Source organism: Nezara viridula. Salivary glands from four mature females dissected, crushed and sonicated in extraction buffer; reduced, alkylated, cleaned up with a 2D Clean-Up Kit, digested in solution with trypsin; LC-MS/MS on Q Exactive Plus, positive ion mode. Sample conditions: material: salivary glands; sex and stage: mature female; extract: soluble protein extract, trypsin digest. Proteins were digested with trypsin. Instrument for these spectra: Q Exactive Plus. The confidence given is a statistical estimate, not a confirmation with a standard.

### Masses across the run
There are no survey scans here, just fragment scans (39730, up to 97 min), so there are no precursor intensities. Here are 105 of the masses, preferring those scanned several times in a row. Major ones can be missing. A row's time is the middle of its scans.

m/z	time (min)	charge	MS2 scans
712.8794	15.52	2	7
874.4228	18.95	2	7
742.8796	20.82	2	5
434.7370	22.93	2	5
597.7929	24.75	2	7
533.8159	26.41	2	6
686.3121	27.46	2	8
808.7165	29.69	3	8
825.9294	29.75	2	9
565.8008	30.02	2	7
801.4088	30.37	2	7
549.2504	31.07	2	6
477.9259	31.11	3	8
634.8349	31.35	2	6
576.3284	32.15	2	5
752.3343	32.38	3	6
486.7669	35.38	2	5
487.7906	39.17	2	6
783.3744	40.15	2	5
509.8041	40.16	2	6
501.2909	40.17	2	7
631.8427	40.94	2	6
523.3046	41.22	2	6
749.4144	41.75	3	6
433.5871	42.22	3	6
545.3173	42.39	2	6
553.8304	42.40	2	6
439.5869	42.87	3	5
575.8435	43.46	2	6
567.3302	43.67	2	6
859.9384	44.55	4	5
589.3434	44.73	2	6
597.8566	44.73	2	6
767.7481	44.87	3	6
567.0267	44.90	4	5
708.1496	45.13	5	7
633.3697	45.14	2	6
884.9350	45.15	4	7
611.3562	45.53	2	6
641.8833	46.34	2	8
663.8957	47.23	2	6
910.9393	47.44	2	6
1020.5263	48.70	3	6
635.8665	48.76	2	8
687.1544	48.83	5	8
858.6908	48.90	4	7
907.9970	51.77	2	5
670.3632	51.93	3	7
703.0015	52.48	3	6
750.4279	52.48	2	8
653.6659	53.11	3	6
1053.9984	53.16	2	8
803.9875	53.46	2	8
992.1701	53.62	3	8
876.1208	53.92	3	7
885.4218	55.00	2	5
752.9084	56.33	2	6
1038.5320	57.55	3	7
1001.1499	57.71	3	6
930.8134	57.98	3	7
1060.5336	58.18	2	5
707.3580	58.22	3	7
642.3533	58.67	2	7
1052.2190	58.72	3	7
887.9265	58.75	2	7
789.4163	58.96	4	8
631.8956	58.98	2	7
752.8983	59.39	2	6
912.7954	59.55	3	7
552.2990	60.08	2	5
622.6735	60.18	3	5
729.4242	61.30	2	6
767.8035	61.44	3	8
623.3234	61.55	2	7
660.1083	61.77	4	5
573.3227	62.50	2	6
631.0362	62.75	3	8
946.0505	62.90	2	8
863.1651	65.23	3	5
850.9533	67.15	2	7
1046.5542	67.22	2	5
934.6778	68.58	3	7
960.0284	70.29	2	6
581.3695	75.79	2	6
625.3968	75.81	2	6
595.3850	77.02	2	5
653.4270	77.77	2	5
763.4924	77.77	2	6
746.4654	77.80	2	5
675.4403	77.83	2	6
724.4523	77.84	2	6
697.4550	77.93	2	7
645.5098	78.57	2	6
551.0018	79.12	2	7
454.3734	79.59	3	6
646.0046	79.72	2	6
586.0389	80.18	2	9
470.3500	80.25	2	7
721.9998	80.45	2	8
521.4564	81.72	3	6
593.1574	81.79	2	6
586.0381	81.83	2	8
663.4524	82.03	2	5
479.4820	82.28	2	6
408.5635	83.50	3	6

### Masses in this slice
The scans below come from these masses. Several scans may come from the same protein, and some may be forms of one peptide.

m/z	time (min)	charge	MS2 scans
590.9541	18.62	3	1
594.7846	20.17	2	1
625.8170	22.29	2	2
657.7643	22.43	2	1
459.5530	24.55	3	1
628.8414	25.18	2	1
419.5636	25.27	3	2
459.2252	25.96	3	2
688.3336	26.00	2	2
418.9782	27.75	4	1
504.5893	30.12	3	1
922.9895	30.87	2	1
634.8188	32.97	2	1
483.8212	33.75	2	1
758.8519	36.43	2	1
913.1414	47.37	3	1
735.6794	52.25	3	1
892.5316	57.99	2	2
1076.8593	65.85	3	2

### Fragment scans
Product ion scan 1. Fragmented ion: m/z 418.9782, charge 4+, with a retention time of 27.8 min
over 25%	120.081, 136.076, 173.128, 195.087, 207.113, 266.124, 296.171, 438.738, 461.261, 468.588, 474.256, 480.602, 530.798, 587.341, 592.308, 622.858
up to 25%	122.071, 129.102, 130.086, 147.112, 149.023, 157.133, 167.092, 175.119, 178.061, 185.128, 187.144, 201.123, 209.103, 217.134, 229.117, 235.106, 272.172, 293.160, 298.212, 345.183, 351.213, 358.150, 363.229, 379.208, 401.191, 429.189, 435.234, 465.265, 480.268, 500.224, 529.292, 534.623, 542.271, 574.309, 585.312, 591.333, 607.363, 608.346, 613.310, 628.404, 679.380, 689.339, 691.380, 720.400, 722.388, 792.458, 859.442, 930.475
Call: AYGHAIIAGIDRYPR
How sure: 99%
Annotated peaks: {"175.119": "y(1)+", "272.172": "y(2)+", "435.234": "y(3)+", "591.333": "y(4)+", "296.171": "y(4)++", "438.738": "y(7)++", "474.256": "y(8)++", "530.798": "y(9)++", "587.341": "y(10)++", "622.858": "y(11)++", "461.261": "y(12)+++", "480.268": "y(13)+++", "534.623": "y(14)+++", "235.106": "b(2)+", "429.189": "b(4)+", "500.224": "b(5)+", "613.310": "b(6)+", "574.309": "y(4)-NH3+", "689.339": "y(5)-NH3+", "859.442": "y(7)-NH3+", "930.475": "y(8)-NH3+", "207.113": "a(2)+", "401.191": "a(4)+", "585.312": "a(6)+", "157.133": "int AI-CO", "167.092": "int GH-CO", "185.128": "int AI", "195.087": "int GH", "201.123": "int ID-CO", "209.103": "int HA", "229.117": "int ID", "266.124": "int GHA", "298.212": "int AII", "358.150": "int YGH", "379.208": "int GHAI", "136.076": "imm Y", "480.602": "y(13)+++ isotope"}

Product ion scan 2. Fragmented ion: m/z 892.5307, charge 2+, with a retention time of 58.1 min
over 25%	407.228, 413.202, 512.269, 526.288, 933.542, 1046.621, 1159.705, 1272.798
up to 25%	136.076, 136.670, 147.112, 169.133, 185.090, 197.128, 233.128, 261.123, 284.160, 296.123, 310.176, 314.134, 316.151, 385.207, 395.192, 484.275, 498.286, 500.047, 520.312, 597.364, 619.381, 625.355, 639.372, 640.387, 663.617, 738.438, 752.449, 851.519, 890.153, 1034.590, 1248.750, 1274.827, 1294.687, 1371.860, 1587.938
Call: VPSEVILLNSIVLPYK
How sure: 99%
Annotated peaks: {"147.112": "y(1)+", "310.176": "y(2)+", "407.228": "y(3)+", "520.312": "y(4)+", "619.381": "y(5)+", "933.542": "y(8)+", "1046.621": "y(9)+", "1159.705": "y(10)+", "1272.798": "y(11)+", "1371.860": "y(12)+", "1587.938": "y(14)+", "197.128": "b(2)+", "284.160": "b(3)+", "413.202": "b(4)+", "512.269": "b(5)+", "625.355": "b(6)+", "738.438": "b(7)+", "851.519": "b(8)+", "395.192": "b(4)-H2O+", "1034.590": "b(10)-H2O+", "169.133": "a(2)+", "385.207": "a(4)+", "484.275": "a(5)+", "185.090": "int PS", "233.128": "int PY-CO", "261.123": "int PY", "296.123": "int PSE-H2O", "314.134": "int PSE", "316.151": "int SEV", "526.288": "int PSEVI", "639.372": "int PSEVIL", "136.076": "imm Y"}

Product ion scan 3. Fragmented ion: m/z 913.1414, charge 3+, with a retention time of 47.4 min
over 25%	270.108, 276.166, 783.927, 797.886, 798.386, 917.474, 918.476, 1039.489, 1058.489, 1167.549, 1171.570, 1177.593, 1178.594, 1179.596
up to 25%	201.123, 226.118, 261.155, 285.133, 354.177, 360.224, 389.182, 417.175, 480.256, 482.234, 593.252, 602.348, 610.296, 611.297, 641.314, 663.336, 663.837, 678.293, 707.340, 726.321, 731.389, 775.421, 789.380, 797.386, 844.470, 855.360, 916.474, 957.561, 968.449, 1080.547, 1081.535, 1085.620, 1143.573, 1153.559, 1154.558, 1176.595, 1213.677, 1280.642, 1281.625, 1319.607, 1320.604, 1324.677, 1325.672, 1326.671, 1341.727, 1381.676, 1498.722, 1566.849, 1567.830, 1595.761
Call: FHSINTGSVDIPQQQQLLEEIVNK
How sure: 99%
Annotated peaks: {"261.155": "y(2)+", "360.224": "y(3)+", "602.348": "y(5)+", "731.389": "y(6)+", "844.470": "y(7)+", "957.561": "y(8)+", "1085.620": "y(9)+", "1213.677": "y(10)+", "1341.727": "y(11)+", "1566.849": "y(13)+", "783.927": "y(13)++", "285.133": "b(2)+", "1058.489": "b(10)+", "1171.570": "b(11)+", "775.421": "y(13)-NH3++", "1153.559": "b(11)-H2O+", "1143.573": "a(11)+", "1154.558": "b(11)-H2O+ isotope"}

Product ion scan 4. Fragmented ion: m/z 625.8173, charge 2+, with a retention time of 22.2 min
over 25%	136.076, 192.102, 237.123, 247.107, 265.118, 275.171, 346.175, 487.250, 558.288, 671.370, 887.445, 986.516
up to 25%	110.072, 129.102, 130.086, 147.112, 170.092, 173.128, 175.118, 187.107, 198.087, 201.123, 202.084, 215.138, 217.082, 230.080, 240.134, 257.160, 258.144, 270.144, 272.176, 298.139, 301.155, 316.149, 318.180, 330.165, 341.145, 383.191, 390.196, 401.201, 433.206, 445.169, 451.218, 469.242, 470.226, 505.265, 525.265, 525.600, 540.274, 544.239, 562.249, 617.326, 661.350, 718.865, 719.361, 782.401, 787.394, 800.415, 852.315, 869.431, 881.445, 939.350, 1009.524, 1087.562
Call: YTVSEIAPDQK
How sure: 99%
Annotated peaks: {"147.112": "y(1)+", "275.171": "y(2)+", "390.196": "y(3)+", "487.250": "y(4)+", "558.288": "y(5)+", "671.370": "y(6)+", "800.415": "y(7)+", "887.445": "y(8)+", "986.516": "y(9)+", "1087.562": "y(10)+", "265.118": "b(2)+", "451.218": "b(4)+", "129.102": "y(1)-H2O+", "130.086": "y(1)-NH3+", "257.160": "y(2)-H2O+", "258.144": "y(2)-NH3+", "469.242": "y(4)-H2O+", "470.226": "y(4)-NH3+", "540.274": "y(5)-H2O+", "782.401": "y(7)-H2O+", "869.431": "y(8)-H2O+", "247.107": "b(2)-H2O+", "346.175": "b(3)-H2O+", "433.206": "b(4)-H2O+", "562.249": "b(5)-H2O+", "237.123": "a(2)+", "173.128": "int TV-CO", "187.107": "int VS", "201.123": "int TV", "217.082": "int SE", "298.139": "int VSE-H2O", "316.149": "int VSE", "330.165": "int SEI", "341.145": "int PDQ", "401.201": "int SEIA", "136.076": "imm Y"}

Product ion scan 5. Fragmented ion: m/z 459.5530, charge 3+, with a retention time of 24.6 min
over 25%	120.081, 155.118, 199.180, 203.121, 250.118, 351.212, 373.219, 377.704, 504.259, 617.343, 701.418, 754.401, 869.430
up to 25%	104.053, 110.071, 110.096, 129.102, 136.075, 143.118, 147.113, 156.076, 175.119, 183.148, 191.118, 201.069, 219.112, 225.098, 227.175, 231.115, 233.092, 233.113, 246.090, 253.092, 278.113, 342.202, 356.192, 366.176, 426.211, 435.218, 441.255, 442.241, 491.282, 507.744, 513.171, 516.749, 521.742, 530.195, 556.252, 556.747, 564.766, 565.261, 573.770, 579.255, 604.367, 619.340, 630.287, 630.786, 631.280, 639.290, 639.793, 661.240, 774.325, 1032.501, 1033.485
Call: VMNYN(+0.98)HLMPTR
How sure: 99%
Annotated peaks: {"175.119": "y(1)+", "373.219": "y(3)+", "504.259": "y(4)+", "617.343": "y(5)+", "754.401": "y(6)+", "377.704": "y(6)++", "869.430": "y(7)+", "435.218": "y(7)++", "516.749": "y(8)++", "573.770": "y(9)++", "639.290": "y(10)++", "231.115": "b(2)+", "356.192": "y(3)-NH3+", "426.211": "y(7)-H2O++", "507.744": "y(8)-H2O++", "564.766": "y(9)-H2O++", "565.261": "y(9)-NH3++", "630.287": "y(10)-H2O++", "203.121": "a(2)+", "225.098": "int N(+0.98)H-CO", "246.090": "int MN", "250.118": "int NY-CO", "253.092": "int N(+0.98)H", "278.113": "int NY", "366.176": "int N(+0.98)HL", "530.195": "int NYN(+0.98)H", "104.053": "imm M", "110.071": "imm H", "136.075": "imm Y", "630.786": "y(10)-H2O++ isotope", "639.793": "y(10)++ isotope"}

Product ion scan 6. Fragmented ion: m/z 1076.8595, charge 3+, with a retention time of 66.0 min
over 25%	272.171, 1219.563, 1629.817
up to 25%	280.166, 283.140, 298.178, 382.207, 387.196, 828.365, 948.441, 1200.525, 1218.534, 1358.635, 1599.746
Call: TTPSNTGITESEPANVPSLIGDVADDLFDPR
How sure: 60%
Annotated peaks: {"272.171": "y(2)+", "387.196": "y(3)+", "948.441": "y(8)+", "1219.563": "y(11)+", "1629.817": "y(15)+", "1218.534": "b(12)+", "1599.746": "b(16)+", "1200.525": "b(12)-H2O+", "280.166": "int PSL-H2O", "283.140": "int PAN", "298.178": "int PSL", "382.207": "int PANV"}

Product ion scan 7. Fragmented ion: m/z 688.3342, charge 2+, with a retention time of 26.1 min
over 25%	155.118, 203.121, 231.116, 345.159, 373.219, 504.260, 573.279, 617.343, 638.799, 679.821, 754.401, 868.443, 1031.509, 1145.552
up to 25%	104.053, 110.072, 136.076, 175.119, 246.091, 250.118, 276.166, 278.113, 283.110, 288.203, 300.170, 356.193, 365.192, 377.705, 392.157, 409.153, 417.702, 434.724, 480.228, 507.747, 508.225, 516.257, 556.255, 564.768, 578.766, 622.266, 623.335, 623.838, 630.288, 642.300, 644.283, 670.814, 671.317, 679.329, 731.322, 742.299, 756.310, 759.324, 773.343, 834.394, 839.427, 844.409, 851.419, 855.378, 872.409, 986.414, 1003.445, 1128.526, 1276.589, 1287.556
Against scan 5, this peptide measures about 0.98 Da lighter. Recurring here: that scan's b(2)+, y(1)+, y(3)+, y(4)+, y(5)+, y(6)+ and y(6)++. Moved by the same mass, divided by the ion's charge: that scan's y(7)+ to 868.443, y(7)++ to 434.724, y(8)++ to 516.257, y(9)++ to 573.279, y(10)++ to 638.799.
Call: VMNYNHLMPTR
How sure: 99%
Annotated peaks: {"175.119": "y(1)+", "276.166": "y(2)+", "373.219": "y(3)+", "504.260": "y(4)+", "617.343": "y(5)+", "754.401": "y(6)+", "377.705": "y(6)++", "868.443": "y(7)+", "434.724": "y(7)++", "1031.509": "y(8)+", "516.257": "y(8)++", "1145.552": "y(9)+", "573.279": "y(9)++", "1276.589": "y(10)+", "638.799": "y(10)++", "231.116": "b(2)+", "345.159": "b(3)+", "508.225": "b(4)+", "622.266": "b(5)+", "759.324": "b(6)+", "872.409": "b(7)+", "1003.445": "b(8)+", "356.193": "y(3)-NH3+", "300.170": "y(5)-H2O++", "851.419": "y(7)-NH3+", "507.747": "y(8)-NH3++", "1128.526": "y(9)-NH3+", "564.768": "y(9)-NH3++", "630.288": "y(10)-NH3++", "742.299": "b(6)-NH3+", "855.378": "b(7)-NH3+", "986.414": "b(8)-NH3+", "203.121": "a(2)+", "480.228": "a(4)+", "844.409": "a(7)+", "679.329": "precursor-H2O++", "679.821": "precursor-NH3++", "246.091": "int MN", "250.118": "int NY-CO", "278.113": "int NY", "365.192": "int NHL", "392.157": "int NYN", "409.153": "int MNY", "104.053": "imm M", "110.072": "imm H", "136.076": "imm Y"}

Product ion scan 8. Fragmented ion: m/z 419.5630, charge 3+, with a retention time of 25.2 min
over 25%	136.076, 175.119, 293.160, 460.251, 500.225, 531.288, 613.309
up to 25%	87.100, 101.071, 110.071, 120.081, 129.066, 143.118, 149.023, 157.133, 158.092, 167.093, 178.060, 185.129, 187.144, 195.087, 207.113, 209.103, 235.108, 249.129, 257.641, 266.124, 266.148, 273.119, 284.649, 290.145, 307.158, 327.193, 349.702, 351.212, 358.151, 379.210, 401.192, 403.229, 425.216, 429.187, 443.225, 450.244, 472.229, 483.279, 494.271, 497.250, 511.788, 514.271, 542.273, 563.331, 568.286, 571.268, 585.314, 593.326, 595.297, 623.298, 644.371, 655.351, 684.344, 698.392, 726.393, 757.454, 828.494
Relative to scan 1, the neutral mass is about 416.22 Da lighter. The peaks in common include scan 1's b(2)+, b(4)+, b(5)+, b(6)+ and y(1)+. Moved by the same mass, divided by the ion's charge: scan 1's y(8)++ to 266.148 (y(5)++ here).
Call: AYGHAIIAGIDR
How sure: 99%
Annotated peaks: {"175.119": "y(1)+", "290.145": "y(2)+", "403.229": "y(3)+", "460.251": "y(4)+", "531.288": "y(5)+", "266.148": "y(5)++", "644.371": "y(6)+", "757.454": "y(7)+", "828.494": "y(8)+", "483.279": "y(9)++", "511.788": "y(10)++", "593.326": "y(11)++", "235.108": "b(2)+", "429.187": "b(4)+", "500.225": "b(5)+", "613.309": "b(6)+", "307.158": "b(6)++", "726.393": "b(7)+", "158.092": "y(1)-NH3+", "273.119": "y(2)-NH3+", "443.225": "y(4)-NH3+", "595.297": "b(6)-H2O+", "207.113": "a(2)+", "401.192": "a(4)+", "472.229": "a(5)+", "585.314": "a(6)+", "101.071": "int AG-CO", "129.066": "int AG", "157.133": "int AI-CO", "167.093": "int GH-CO", "185.129": "int AI", "195.087": "int GH", "209.103": "int HA", "266.124": "int GHA", "358.151": "int YGH", "379.210": "int GHAI", "110.071": "imm H", "136.076": "imm Y"}

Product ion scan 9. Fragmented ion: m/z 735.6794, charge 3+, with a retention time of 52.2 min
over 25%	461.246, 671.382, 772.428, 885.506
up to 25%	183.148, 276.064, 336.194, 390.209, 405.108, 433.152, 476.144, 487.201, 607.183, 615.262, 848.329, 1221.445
Call: DC(+57.02)EAMQLEEDVLTPLAGTGR
How sure: 99%
Annotated peaks: {"390.209": "y(4)+", "461.246": "y(5)+", "671.382": "y(7)+", "336.194": "y(7)++", "772.428": "y(8)+", "885.506": "y(9)+", "276.064": "b(2)+", "405.108": "b(3)+", "476.144": "b(4)+", "607.183": "b(5)+", "848.329": "b(7)+", "1221.445": "b(10)+", "487.201": "int LEED"}

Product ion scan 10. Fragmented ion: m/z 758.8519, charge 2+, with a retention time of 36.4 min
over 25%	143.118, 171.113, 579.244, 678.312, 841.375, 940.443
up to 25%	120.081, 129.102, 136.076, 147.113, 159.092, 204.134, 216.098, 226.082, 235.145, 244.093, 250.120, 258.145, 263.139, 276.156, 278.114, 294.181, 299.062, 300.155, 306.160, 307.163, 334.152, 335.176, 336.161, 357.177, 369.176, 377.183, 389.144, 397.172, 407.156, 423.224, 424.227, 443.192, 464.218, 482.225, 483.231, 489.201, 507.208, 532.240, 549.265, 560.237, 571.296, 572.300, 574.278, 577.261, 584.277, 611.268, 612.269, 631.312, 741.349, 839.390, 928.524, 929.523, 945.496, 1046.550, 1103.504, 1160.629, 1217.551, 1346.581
Call: GLENYVYVDEMGK
How sure: 99%
Annotated peaks: {"147.113": "y(1)+", "204.134": "y(2)+", "335.176": "y(3)+", "464.218": "y(4)+", "579.244": "y(5)+", "678.312": "y(6)+", "841.375": "y(7)+", "940.443": "y(8)+", "1103.504": "y(9)+", "1217.551": "y(10)+", "1346.581": "y(11)+", "171.113": "b(2)+", "300.155": "b(3)+", "577.261": "b(5)+", "839.390": "b(7)+", "129.102": "y(1)-H2O+", "397.172": "b(4)-NH3+", "560.237": "b(5)-NH3+", "143.118": "a(2)+", "549.265": "a(5)+", "216.098": "int EN-CO", "226.082": "int EN-H2O", "235.145": "int YV-CO", "244.093": "int EN", "250.120": "int NY-CO", "263.139": "int YV", "278.114": "int NY", "357.177": "int LEN", "377.183": "int NYV", "389.144": "int ENY-H2O", "407.156": "int ENY", "507.208": "int YVDE", "136.076": "imm Y"}

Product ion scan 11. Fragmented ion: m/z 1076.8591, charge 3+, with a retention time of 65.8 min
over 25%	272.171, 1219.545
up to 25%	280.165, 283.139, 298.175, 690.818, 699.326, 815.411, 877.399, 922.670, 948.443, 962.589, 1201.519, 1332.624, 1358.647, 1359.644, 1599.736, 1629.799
Call: TTPSNTGITESEPANVPSLIGDVADDLFDPR
How sure: 60%
Annotated peaks: {"272.171": "y(2)+", "877.399": "y(7)+", "948.443": "y(8)+", "1219.545": "y(11)+", "1332.624": "y(12)+", "1629.799": "y(15)+", "815.411": "y(15)++", "1599.736": "b(16)+", "1201.519": "b(12)-NH3+", "280.165": "int PSL-H2O", "283.139": "int PAN", "298.175": "int PSL"}

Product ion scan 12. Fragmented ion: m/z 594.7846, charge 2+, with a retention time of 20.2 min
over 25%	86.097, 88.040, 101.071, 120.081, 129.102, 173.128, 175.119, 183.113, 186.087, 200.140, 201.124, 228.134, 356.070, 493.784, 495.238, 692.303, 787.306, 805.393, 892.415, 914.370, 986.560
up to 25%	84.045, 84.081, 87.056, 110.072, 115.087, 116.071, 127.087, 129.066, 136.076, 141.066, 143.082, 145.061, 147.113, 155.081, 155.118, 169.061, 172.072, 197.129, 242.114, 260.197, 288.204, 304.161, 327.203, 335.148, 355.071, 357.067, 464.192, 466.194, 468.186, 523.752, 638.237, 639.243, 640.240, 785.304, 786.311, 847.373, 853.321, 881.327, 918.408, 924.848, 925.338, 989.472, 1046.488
Call: AAGPSLVEEC(+57.02)R
How sure: 90%
Annotated peaks: {"175.119": "y(1)+", "335.148": "y(2)+", "464.192": "y(3)+", "692.303": "y(5)+", "805.393": "y(6)+", "892.415": "y(7)+", "989.472": "y(8)+", "495.238": "y(8)++", "1046.488": "y(9)+", "523.752": "y(9)++", "143.082": "b(2)+", "115.087": "a(2)+", "242.114": "int GPS", "84.045": "imm E-H2O", "86.097": "imm L/I"}

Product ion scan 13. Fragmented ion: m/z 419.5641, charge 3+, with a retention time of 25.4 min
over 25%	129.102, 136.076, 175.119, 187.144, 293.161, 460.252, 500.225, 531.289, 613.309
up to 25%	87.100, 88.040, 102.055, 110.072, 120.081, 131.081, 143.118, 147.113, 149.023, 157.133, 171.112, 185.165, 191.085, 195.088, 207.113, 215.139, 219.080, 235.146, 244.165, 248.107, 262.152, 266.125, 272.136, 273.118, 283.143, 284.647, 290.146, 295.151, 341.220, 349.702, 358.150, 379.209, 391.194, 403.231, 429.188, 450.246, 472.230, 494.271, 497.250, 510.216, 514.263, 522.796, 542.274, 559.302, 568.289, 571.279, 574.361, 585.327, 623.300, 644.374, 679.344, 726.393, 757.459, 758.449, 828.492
The same precursor as scan 8 and at about the same time. Recurring here: scan 8's y(1)+, y(2)+, y(3)+, y(4)+, y(5)+, y(6)+, y(7)+ and y(8)+.
Call: AYGHAIIAGIDR
How sure: 99%
Annotated peaks: {"175.119": "y(1)+", "290.146": "y(2)+", "403.231": "y(3)+", "460.252": "y(4)+", "531.289": "y(5)+", "644.374": "y(6)+", "757.459": "y(7)+", "828.492": "y(8)+", "429.188": "b(4)+", "500.225": "b(5)+", "613.309": "b(6)+", "726.393": "b(7)+", "272.136": "y(2)-H2O+", "273.118": "y(2)-NH3+", "514.263": "y(5)-NH3+", "207.113": "a(2)+", "472.230": "a(5)+", "143.118": "int GI-CO", "171.112": "int GI", "195.088": "int GH", "266.125": "int GHA", "358.150": "int YGH", "379.209": "int GHAI", "88.040": "imm D", "110.072": "imm H", "136.076": "imm Y"}

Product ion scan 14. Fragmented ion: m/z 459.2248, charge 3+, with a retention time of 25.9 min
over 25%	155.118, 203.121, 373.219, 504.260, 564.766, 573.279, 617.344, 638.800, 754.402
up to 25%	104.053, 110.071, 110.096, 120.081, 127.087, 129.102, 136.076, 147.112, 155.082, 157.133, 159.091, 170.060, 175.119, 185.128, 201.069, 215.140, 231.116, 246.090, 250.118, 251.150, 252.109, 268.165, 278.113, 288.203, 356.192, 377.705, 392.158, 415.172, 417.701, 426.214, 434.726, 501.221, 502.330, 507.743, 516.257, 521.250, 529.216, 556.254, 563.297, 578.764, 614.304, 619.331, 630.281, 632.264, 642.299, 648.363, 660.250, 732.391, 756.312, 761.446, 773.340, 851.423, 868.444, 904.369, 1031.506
The same neutral mass as scan 7, in a different charge state and at about the same time. The peaks in common include scan 7's y(6)+, y(6)++, y(7)+, y(7)++, y(8)+, y(8)++, y(9)++ and y(10)++.
Call: VMNYNHLMPTR
How sure: 99%
Annotated peaks: {"175.119": "y(1)+", "373.219": "y(3)+", "504.260": "y(4)+", "617.344": "y(5)+", "754.402": "y(6)+", "377.705": "y(6)++", "868.444": "y(7)+", "434.726": "y(7)++", "1031.506": "y(8)+", "516.257": "y(8)++", "573.279": "y(9)++", "638.800": "y(10)++", "231.116": "b(2)+", "356.192": "y(3)-NH3+", "851.423": "y(7)-NH3+", "426.214": "y(7)-NH3++", "507.743": "y(8)-NH3++", "564.766": "y(9)-NH3++", "630.281": "y(10)-NH3++", "203.121": "a(2)+", "246.090": "int MN", "250.118": "int NY-CO", "251.150": "int HL", "252.109": "int NH", "278.113": "int NY", "392.158": "int NYN", "415.172": "int YNH", "529.216": "int NYNH", "104.053": "imm M", "110.071": "imm H", "136.076": "imm Y"}

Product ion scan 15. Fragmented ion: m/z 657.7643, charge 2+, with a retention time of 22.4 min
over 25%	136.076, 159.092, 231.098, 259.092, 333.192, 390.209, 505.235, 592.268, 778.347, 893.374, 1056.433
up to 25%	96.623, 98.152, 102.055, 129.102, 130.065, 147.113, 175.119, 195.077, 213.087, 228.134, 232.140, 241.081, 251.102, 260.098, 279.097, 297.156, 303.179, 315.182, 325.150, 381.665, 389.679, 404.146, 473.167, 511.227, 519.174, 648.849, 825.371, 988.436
Call: EEYDWSDSAGR
How sure: 99%
Annotated peaks: {"175.119": "y(1)+", "232.140": "y(2)+", "303.179": "y(3)+", "390.209": "y(4)+", "505.235": "y(5)+", "592.268": "y(6)+", "778.347": "y(7)+", "389.679": "y(7)++", "893.374": "y(8)+", "1056.433": "y(9)+", "259.092": "b(2)+", "241.081": "b(2)-H2O+", "404.146": "b(3)-H2O+", "519.174": "b(4)-H2O+", "102.055": "a(1)+", "231.098": "a(2)+", "251.102": "int YD-CO", "279.097": "int YD", "136.076": "imm Y", "159.092": "imm W"}

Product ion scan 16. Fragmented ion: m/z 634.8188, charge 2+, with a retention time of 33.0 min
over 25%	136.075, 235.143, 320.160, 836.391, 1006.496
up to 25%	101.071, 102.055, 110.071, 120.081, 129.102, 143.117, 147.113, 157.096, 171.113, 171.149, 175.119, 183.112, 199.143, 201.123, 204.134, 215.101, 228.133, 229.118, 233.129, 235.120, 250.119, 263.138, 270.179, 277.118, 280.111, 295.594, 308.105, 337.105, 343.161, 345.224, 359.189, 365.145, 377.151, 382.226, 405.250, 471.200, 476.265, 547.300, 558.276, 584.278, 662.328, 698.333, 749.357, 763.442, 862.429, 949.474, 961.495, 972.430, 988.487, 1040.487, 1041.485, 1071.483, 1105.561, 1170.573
Call: YVGLSSDAMGLR
How sure: 99%
Annotated peaks: {"175.119": "y(1)+", "345.224": "y(3)+", "476.265": "y(4)+", "547.300": "y(5)+", "662.328": "y(6)+", "749.357": "y(7)+", "836.391": "y(8)+", "949.474": "y(9)+", "1006.496": "y(10)+", "1105.561": "y(11)+", "263.138": "b(2)+", "320.160": "b(3)+", "988.487": "y(10)-H2O+", "235.143": "a(2)+", "129.102": "int VG-CO", "143.117": "int GL-CO", "157.096": "int VG", "171.113": "int GL", "183.112": "int LS-H2O", "201.123": "int LS", "270.179": "int VGL", "136.075": "imm Y"}

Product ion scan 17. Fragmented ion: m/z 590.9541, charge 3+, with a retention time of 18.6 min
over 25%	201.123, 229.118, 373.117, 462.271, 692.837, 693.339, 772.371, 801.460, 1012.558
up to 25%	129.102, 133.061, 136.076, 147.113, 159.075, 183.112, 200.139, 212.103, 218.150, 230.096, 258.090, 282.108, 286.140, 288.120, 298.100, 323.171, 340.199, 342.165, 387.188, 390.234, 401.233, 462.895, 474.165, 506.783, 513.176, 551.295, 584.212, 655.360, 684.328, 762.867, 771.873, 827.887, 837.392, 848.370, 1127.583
Call: VEGTPC(+57.02)DPNPNKPFAK
How sure: 99%
Annotated peaks: {"147.113": "y(1)+", "218.150": "y(2)+", "183.112": "y(3)++", "462.271": "y(4)+", "801.460": "y(7)+", "401.233": "y(7)++", "1012.558": "y(9)+", "506.783": "y(9)++", "1127.583": "y(10)+", "692.837": "y(12)++", "771.873": "y(14)++", "229.118": "b(2)+", "286.140": "b(3)+", "387.188": "b(4)+", "129.102": "y(1)-H2O+", "200.139": "y(2)-H2O+", "684.328": "y(12)-NH3++", "762.867": "y(14)-H2O++", "827.887": "y(15)-NH3++", "201.123": "a(2)+", "159.075": "int GT", "212.103": "int PN", "230.096": "int PC(+57.02)-CO", "258.090": "int PC(+57.02)", "288.120": "int EGT", "340.199": "int PNK", "373.117": "int PC(+57.02)D", "474.165": "int TPC(+57.02)D", "551.295": "int PNPNK", "584.212": "int PC(+57.02)DPN", "655.360": "int PNKPFA", "693.339": "y(12)++ isotope", "772.371": "y(14)++ isotope"}

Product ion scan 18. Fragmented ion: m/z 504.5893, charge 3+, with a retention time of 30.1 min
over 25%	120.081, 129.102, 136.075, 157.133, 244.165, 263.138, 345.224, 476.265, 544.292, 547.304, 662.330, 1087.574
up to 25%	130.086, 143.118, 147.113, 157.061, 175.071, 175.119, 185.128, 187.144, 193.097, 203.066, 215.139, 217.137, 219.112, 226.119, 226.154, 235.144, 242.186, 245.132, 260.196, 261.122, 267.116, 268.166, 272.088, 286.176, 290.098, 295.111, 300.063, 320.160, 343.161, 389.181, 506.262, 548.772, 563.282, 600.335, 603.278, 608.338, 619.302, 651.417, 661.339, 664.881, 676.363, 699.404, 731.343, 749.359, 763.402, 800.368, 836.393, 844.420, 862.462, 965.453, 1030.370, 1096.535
Against scan 16, this peptide measures about 243.12 Da heavier. Recurring here: scan 16's y(1)+, y(3)+, y(4)+, y(5)+, y(6)+, y(7)+ and y(8)+. Moved by the same mass: scan 16's b(2)+ to 506.262 (b(4)+ here), b(3)+ to 563.282 (b(5)+ here).
Call: DKYVGLSSDAMGLR
How sure: 99%
Annotated peaks: {"175.119": "y(1)+", "345.224": "y(3)+", "476.265": "y(4)+", "547.304": "y(5)+", "662.330": "y(6)+", "749.359": "y(7)+", "836.393": "y(8)+", "506.262": "b(4)+", "563.282": "b(5)+", "676.363": "b(6)+", "763.402": "b(7)+", "965.453": "b(9)+", "731.343": "y(7)-H2O+", "226.119": "b(2)-H2O+", "389.181": "b(3)-H2O+", "272.088": "int SSD-H2O", "290.098": "int SSD", "320.160": "int YVG", "136.075": "imm Y"}
Probably mixed in: ALIKPQYVDQIPK/3 at m/z 504.96, with y(1)+ 147.113, b(2)+ 185.128, y(2)+ 244.165, y(5)+ 600.335, b(6)+ 651.417, y(6)+ 699.404, y(7)+ 862.462, y(9)+ 1087.574

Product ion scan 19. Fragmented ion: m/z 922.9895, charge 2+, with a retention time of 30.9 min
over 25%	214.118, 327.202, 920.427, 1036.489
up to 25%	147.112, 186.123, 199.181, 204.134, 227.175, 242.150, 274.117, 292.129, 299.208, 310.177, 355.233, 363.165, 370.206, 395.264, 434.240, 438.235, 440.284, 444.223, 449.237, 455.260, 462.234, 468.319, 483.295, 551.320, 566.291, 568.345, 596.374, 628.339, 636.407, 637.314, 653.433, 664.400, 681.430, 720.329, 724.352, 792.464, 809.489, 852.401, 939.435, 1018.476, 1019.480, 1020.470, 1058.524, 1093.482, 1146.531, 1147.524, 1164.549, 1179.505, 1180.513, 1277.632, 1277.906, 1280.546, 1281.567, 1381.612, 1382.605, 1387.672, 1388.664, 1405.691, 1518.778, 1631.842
Call: NVLLQLQPSQSSTNSTK
How sure: 99%
Annotated peaks: {"147.112": "y(1)+", "449.237": "y(4)+", "637.314": "y(6)+", "724.352": "y(7)+", "852.401": "y(8)+", "939.435": "y(9)+", "1036.489": "y(10)+", "1164.549": "y(11)+", "1277.632": "y(12)+", "1405.691": "y(13)+", "1518.778": "y(14)+", "1631.842": "y(15)+", "214.118": "b(2)+", "327.202": "b(3)+", "440.284": "b(4)+", "568.345": "b(5)+", "681.430": "b(6)+", "809.489": "b(7)+", "1018.476": "y(10)-H2O+", "1146.531": "y(11)-H2O+", "1147.524": "y(11)-NH3+", "1387.672": "y(13)-H2O+", "1388.664": "y(13)-NH3+", "310.177": "b(3)-NH3+", "551.320": "b(5)-NH3+", "664.400": "b(6)-NH3+", "792.464": "b(7)-NH3+", "186.123": "a(2)+", "299.208": "a(3)+", "653.433": "a(6)+", "199.181": "int LL-CO", "227.175": "int LL", "242.150": "int LQ", "355.233": "int LLQ", "370.206": "int QLQ", "468.319": "int LLQL", "483.295": "int LQLQ", "1019.480": "y(10)-H2O+ isotope"}
Probably mixed in: GSFAVTTSGDPPYC(+57.02)EVR/2 at m/z 921.92, with b(3)+ 292.129, b(4)+ 363.165, b(5)+ 462.234, y(7)+ 920.427, y(10)+ 1179.505, y(12)+ 1381.612

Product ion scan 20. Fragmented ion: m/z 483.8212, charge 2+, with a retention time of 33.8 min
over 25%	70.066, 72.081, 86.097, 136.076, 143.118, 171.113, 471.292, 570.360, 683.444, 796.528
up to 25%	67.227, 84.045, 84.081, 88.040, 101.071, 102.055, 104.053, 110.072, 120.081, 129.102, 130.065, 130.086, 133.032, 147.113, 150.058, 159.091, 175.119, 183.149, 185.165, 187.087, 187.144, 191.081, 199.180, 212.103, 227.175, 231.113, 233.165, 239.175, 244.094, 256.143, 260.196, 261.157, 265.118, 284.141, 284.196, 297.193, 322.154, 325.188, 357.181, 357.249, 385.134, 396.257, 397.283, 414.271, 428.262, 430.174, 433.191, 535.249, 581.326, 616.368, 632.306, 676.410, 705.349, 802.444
Call: AVILVGGPLK
How sure: 99%
Annotated peaks: {"147.113": "y(1)+", "260.196": "y(2)+", "357.249": "y(3)+", "414.271": "y(4)+", "471.292": "y(5)+", "570.360": "y(6)+", "683.444": "y(7)+", "796.528": "y(8)+", "171.113": "b(2)+", "284.196": "b(3)+", "397.283": "b(4)+", "129.102": "y(1)-H2O+", "130.086": "y(1)-NH3+", "396.257": "y(4)-H2O+", "143.118": "a(2)+", "199.180": "int IL-CO", "212.103": "int GGP", "227.175": "int IL", "325.188": "int GGPL", "70.066": "imm P", "72.081": "imm V", "84.081": "imm K-NH3", "86.097": "imm L/I"}

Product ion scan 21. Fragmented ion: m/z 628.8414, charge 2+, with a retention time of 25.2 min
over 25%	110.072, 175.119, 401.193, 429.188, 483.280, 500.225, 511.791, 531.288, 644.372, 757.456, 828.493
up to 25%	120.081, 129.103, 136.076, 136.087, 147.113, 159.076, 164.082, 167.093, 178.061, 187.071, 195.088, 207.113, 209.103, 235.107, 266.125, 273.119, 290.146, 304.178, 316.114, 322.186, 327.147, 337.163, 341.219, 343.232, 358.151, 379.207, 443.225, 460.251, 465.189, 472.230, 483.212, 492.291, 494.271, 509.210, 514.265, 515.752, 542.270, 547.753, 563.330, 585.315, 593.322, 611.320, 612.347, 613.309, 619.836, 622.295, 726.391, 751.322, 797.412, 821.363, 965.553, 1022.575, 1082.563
Same neutral mass as scan 8, in a different charge state and at about the same time. Shared peaks include scan 8's y(4)+, y(5)+, y(6)+, y(7)+, y(8)+, y(9)++, y(10)++ and y(11)++.
Call: AYGHAIIAGIDR
How sure: 99%
Annotated peaks: {"175.119": "y(1)+", "290.146": "y(2)+", "460.251": "y(4)+", "531.288": "y(5)+", "644.372": "y(6)+", "757.456": "y(7)+", "828.493": "y(8)+", "965.553": "y(9)+", "483.280": "y(9)++", "1022.575": "y(10)+", "511.791": "y(10)++", "593.322": "y(11)++", "235.107": "b(2)+", "429.188": "b(4)+", "500.225": "b(5)+", "613.309": "b(6)+", "726.391": "b(7)+", "1082.563": "b(11)+", "273.119": "y(2)-NH3+", "443.225": "y(4)-NH3+", "514.265": "y(5)-NH3+", "207.113": "a(2)+", "401.193": "a(4)+", "472.230": "a(5)+", "585.315": "a(6)+", "619.836": "precursor-H2O++", "167.093": "int GH-CO", "195.088": "int GH", "209.103": "int HA", "266.125": "int GHA", "322.186": "int HAI", "358.151": "int YGH", "379.207": "int GHAI", "110.072": "imm H", "136.076": "imm Y"}

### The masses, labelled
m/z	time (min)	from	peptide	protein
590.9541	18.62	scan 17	VEGTPC(+57.02)DPNPNKPFAK	Uncharacterized protein (A0A9P0MP83)
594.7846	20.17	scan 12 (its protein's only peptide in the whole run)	AAGPSLVEEC(+57.02)R	Macro domain-containing protein (A0A9P0ME42) (rests on one peptide)
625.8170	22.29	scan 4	YTVSEIAPDQK	60S ribosomal protein L27 (A0A9P0H4Z8)
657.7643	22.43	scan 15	EEYDWSDSAGR	ENTH domain-containing protein (A0A9P0HMG0)
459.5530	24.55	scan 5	VMNYN(+0.98)HLMPTR	60S ribosomal protein L27 (A0A9P0H4Z8)
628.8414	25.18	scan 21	AYGHAIIAGIDR	60S ribosomal protein L27 (A0A9P0H4Z8)
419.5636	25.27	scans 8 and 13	AYGHAIIAGIDR	60S ribosomal protein L27 (A0A9P0H4Z8)
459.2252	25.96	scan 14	VMNYNHLMPTR	60S ribosomal protein L27 (A0A9P0H4Z8)
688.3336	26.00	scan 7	VMNYNHLMPTR	60S ribosomal protein L27 (A0A9P0H4Z8)
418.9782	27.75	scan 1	AYGHAIIAGIDRYPR	60S ribosomal protein L27 (A0A9P0H4Z8)
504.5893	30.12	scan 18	DKYVGLSSDAMGLR	ENTH domain-containing protein (A0A9P0HMG0)
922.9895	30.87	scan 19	NVLLQLQPSQSSTNSTK	ENTH domain-containing protein (A0A9P0HMG0)
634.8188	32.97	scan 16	YVGLSSDAMGLR	ENTH domain-containing protein (A0A9P0HMG0)
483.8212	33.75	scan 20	AVILVGGPLK	Uncharacterized protein (A0A9P0MP83)
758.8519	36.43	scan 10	GLENYVYVDEMGK	ENTH domain-containing protein (A0A9P0HMG0)
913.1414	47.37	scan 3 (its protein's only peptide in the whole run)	FHSINTGSVDIPQQQQLLEEIVNK	ER membrane protein complex subunit 10 (A0A9P0E4D1) (rests on one peptide)
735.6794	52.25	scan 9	DC(+57.02)EAMQLEEDVLTPLAGTGR	Uncharacterized protein (A0A9P0MP83)
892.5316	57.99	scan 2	VPSEVILLNSIVLPYK	Uncharacterized protein (A0A9P0MP83)
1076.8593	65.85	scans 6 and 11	TTPSNTGITESEPANVPSLIGDVADDLFDPR (uncertain)	ENTH domain-containing protein (A0A9P0HMG0), if the peptide is right

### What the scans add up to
- Scans 1, 4, 5, 7, 8, 13, 14 and 21: 4 peptides of 60S ribosomal protein L27 (NEZAVI_LOCUS5733, A0A9P0H4Z8). These scans cover residues 37-51 and 74-95 of its 136 residues.
- Scans 2, 9, 17 and 20: 4 peptides of Uncharacterized protein (NEZAVI_LOCUS7601, A0A9P0MP83). These scans cover residues 4-13, 215-234, 349-364 and 390-405 of its 417 residues.
- Scans 10, 15, 16, 18 and 19: 5 peptides of ENTH domain-containing protein (NEZAVI_LOCUS12771, A0A9P0HMG0). These scans cover residues 107-119, 154-167, 184-194 and 418-434 of its 512 residues. Scans 6 and 11 may belong here too.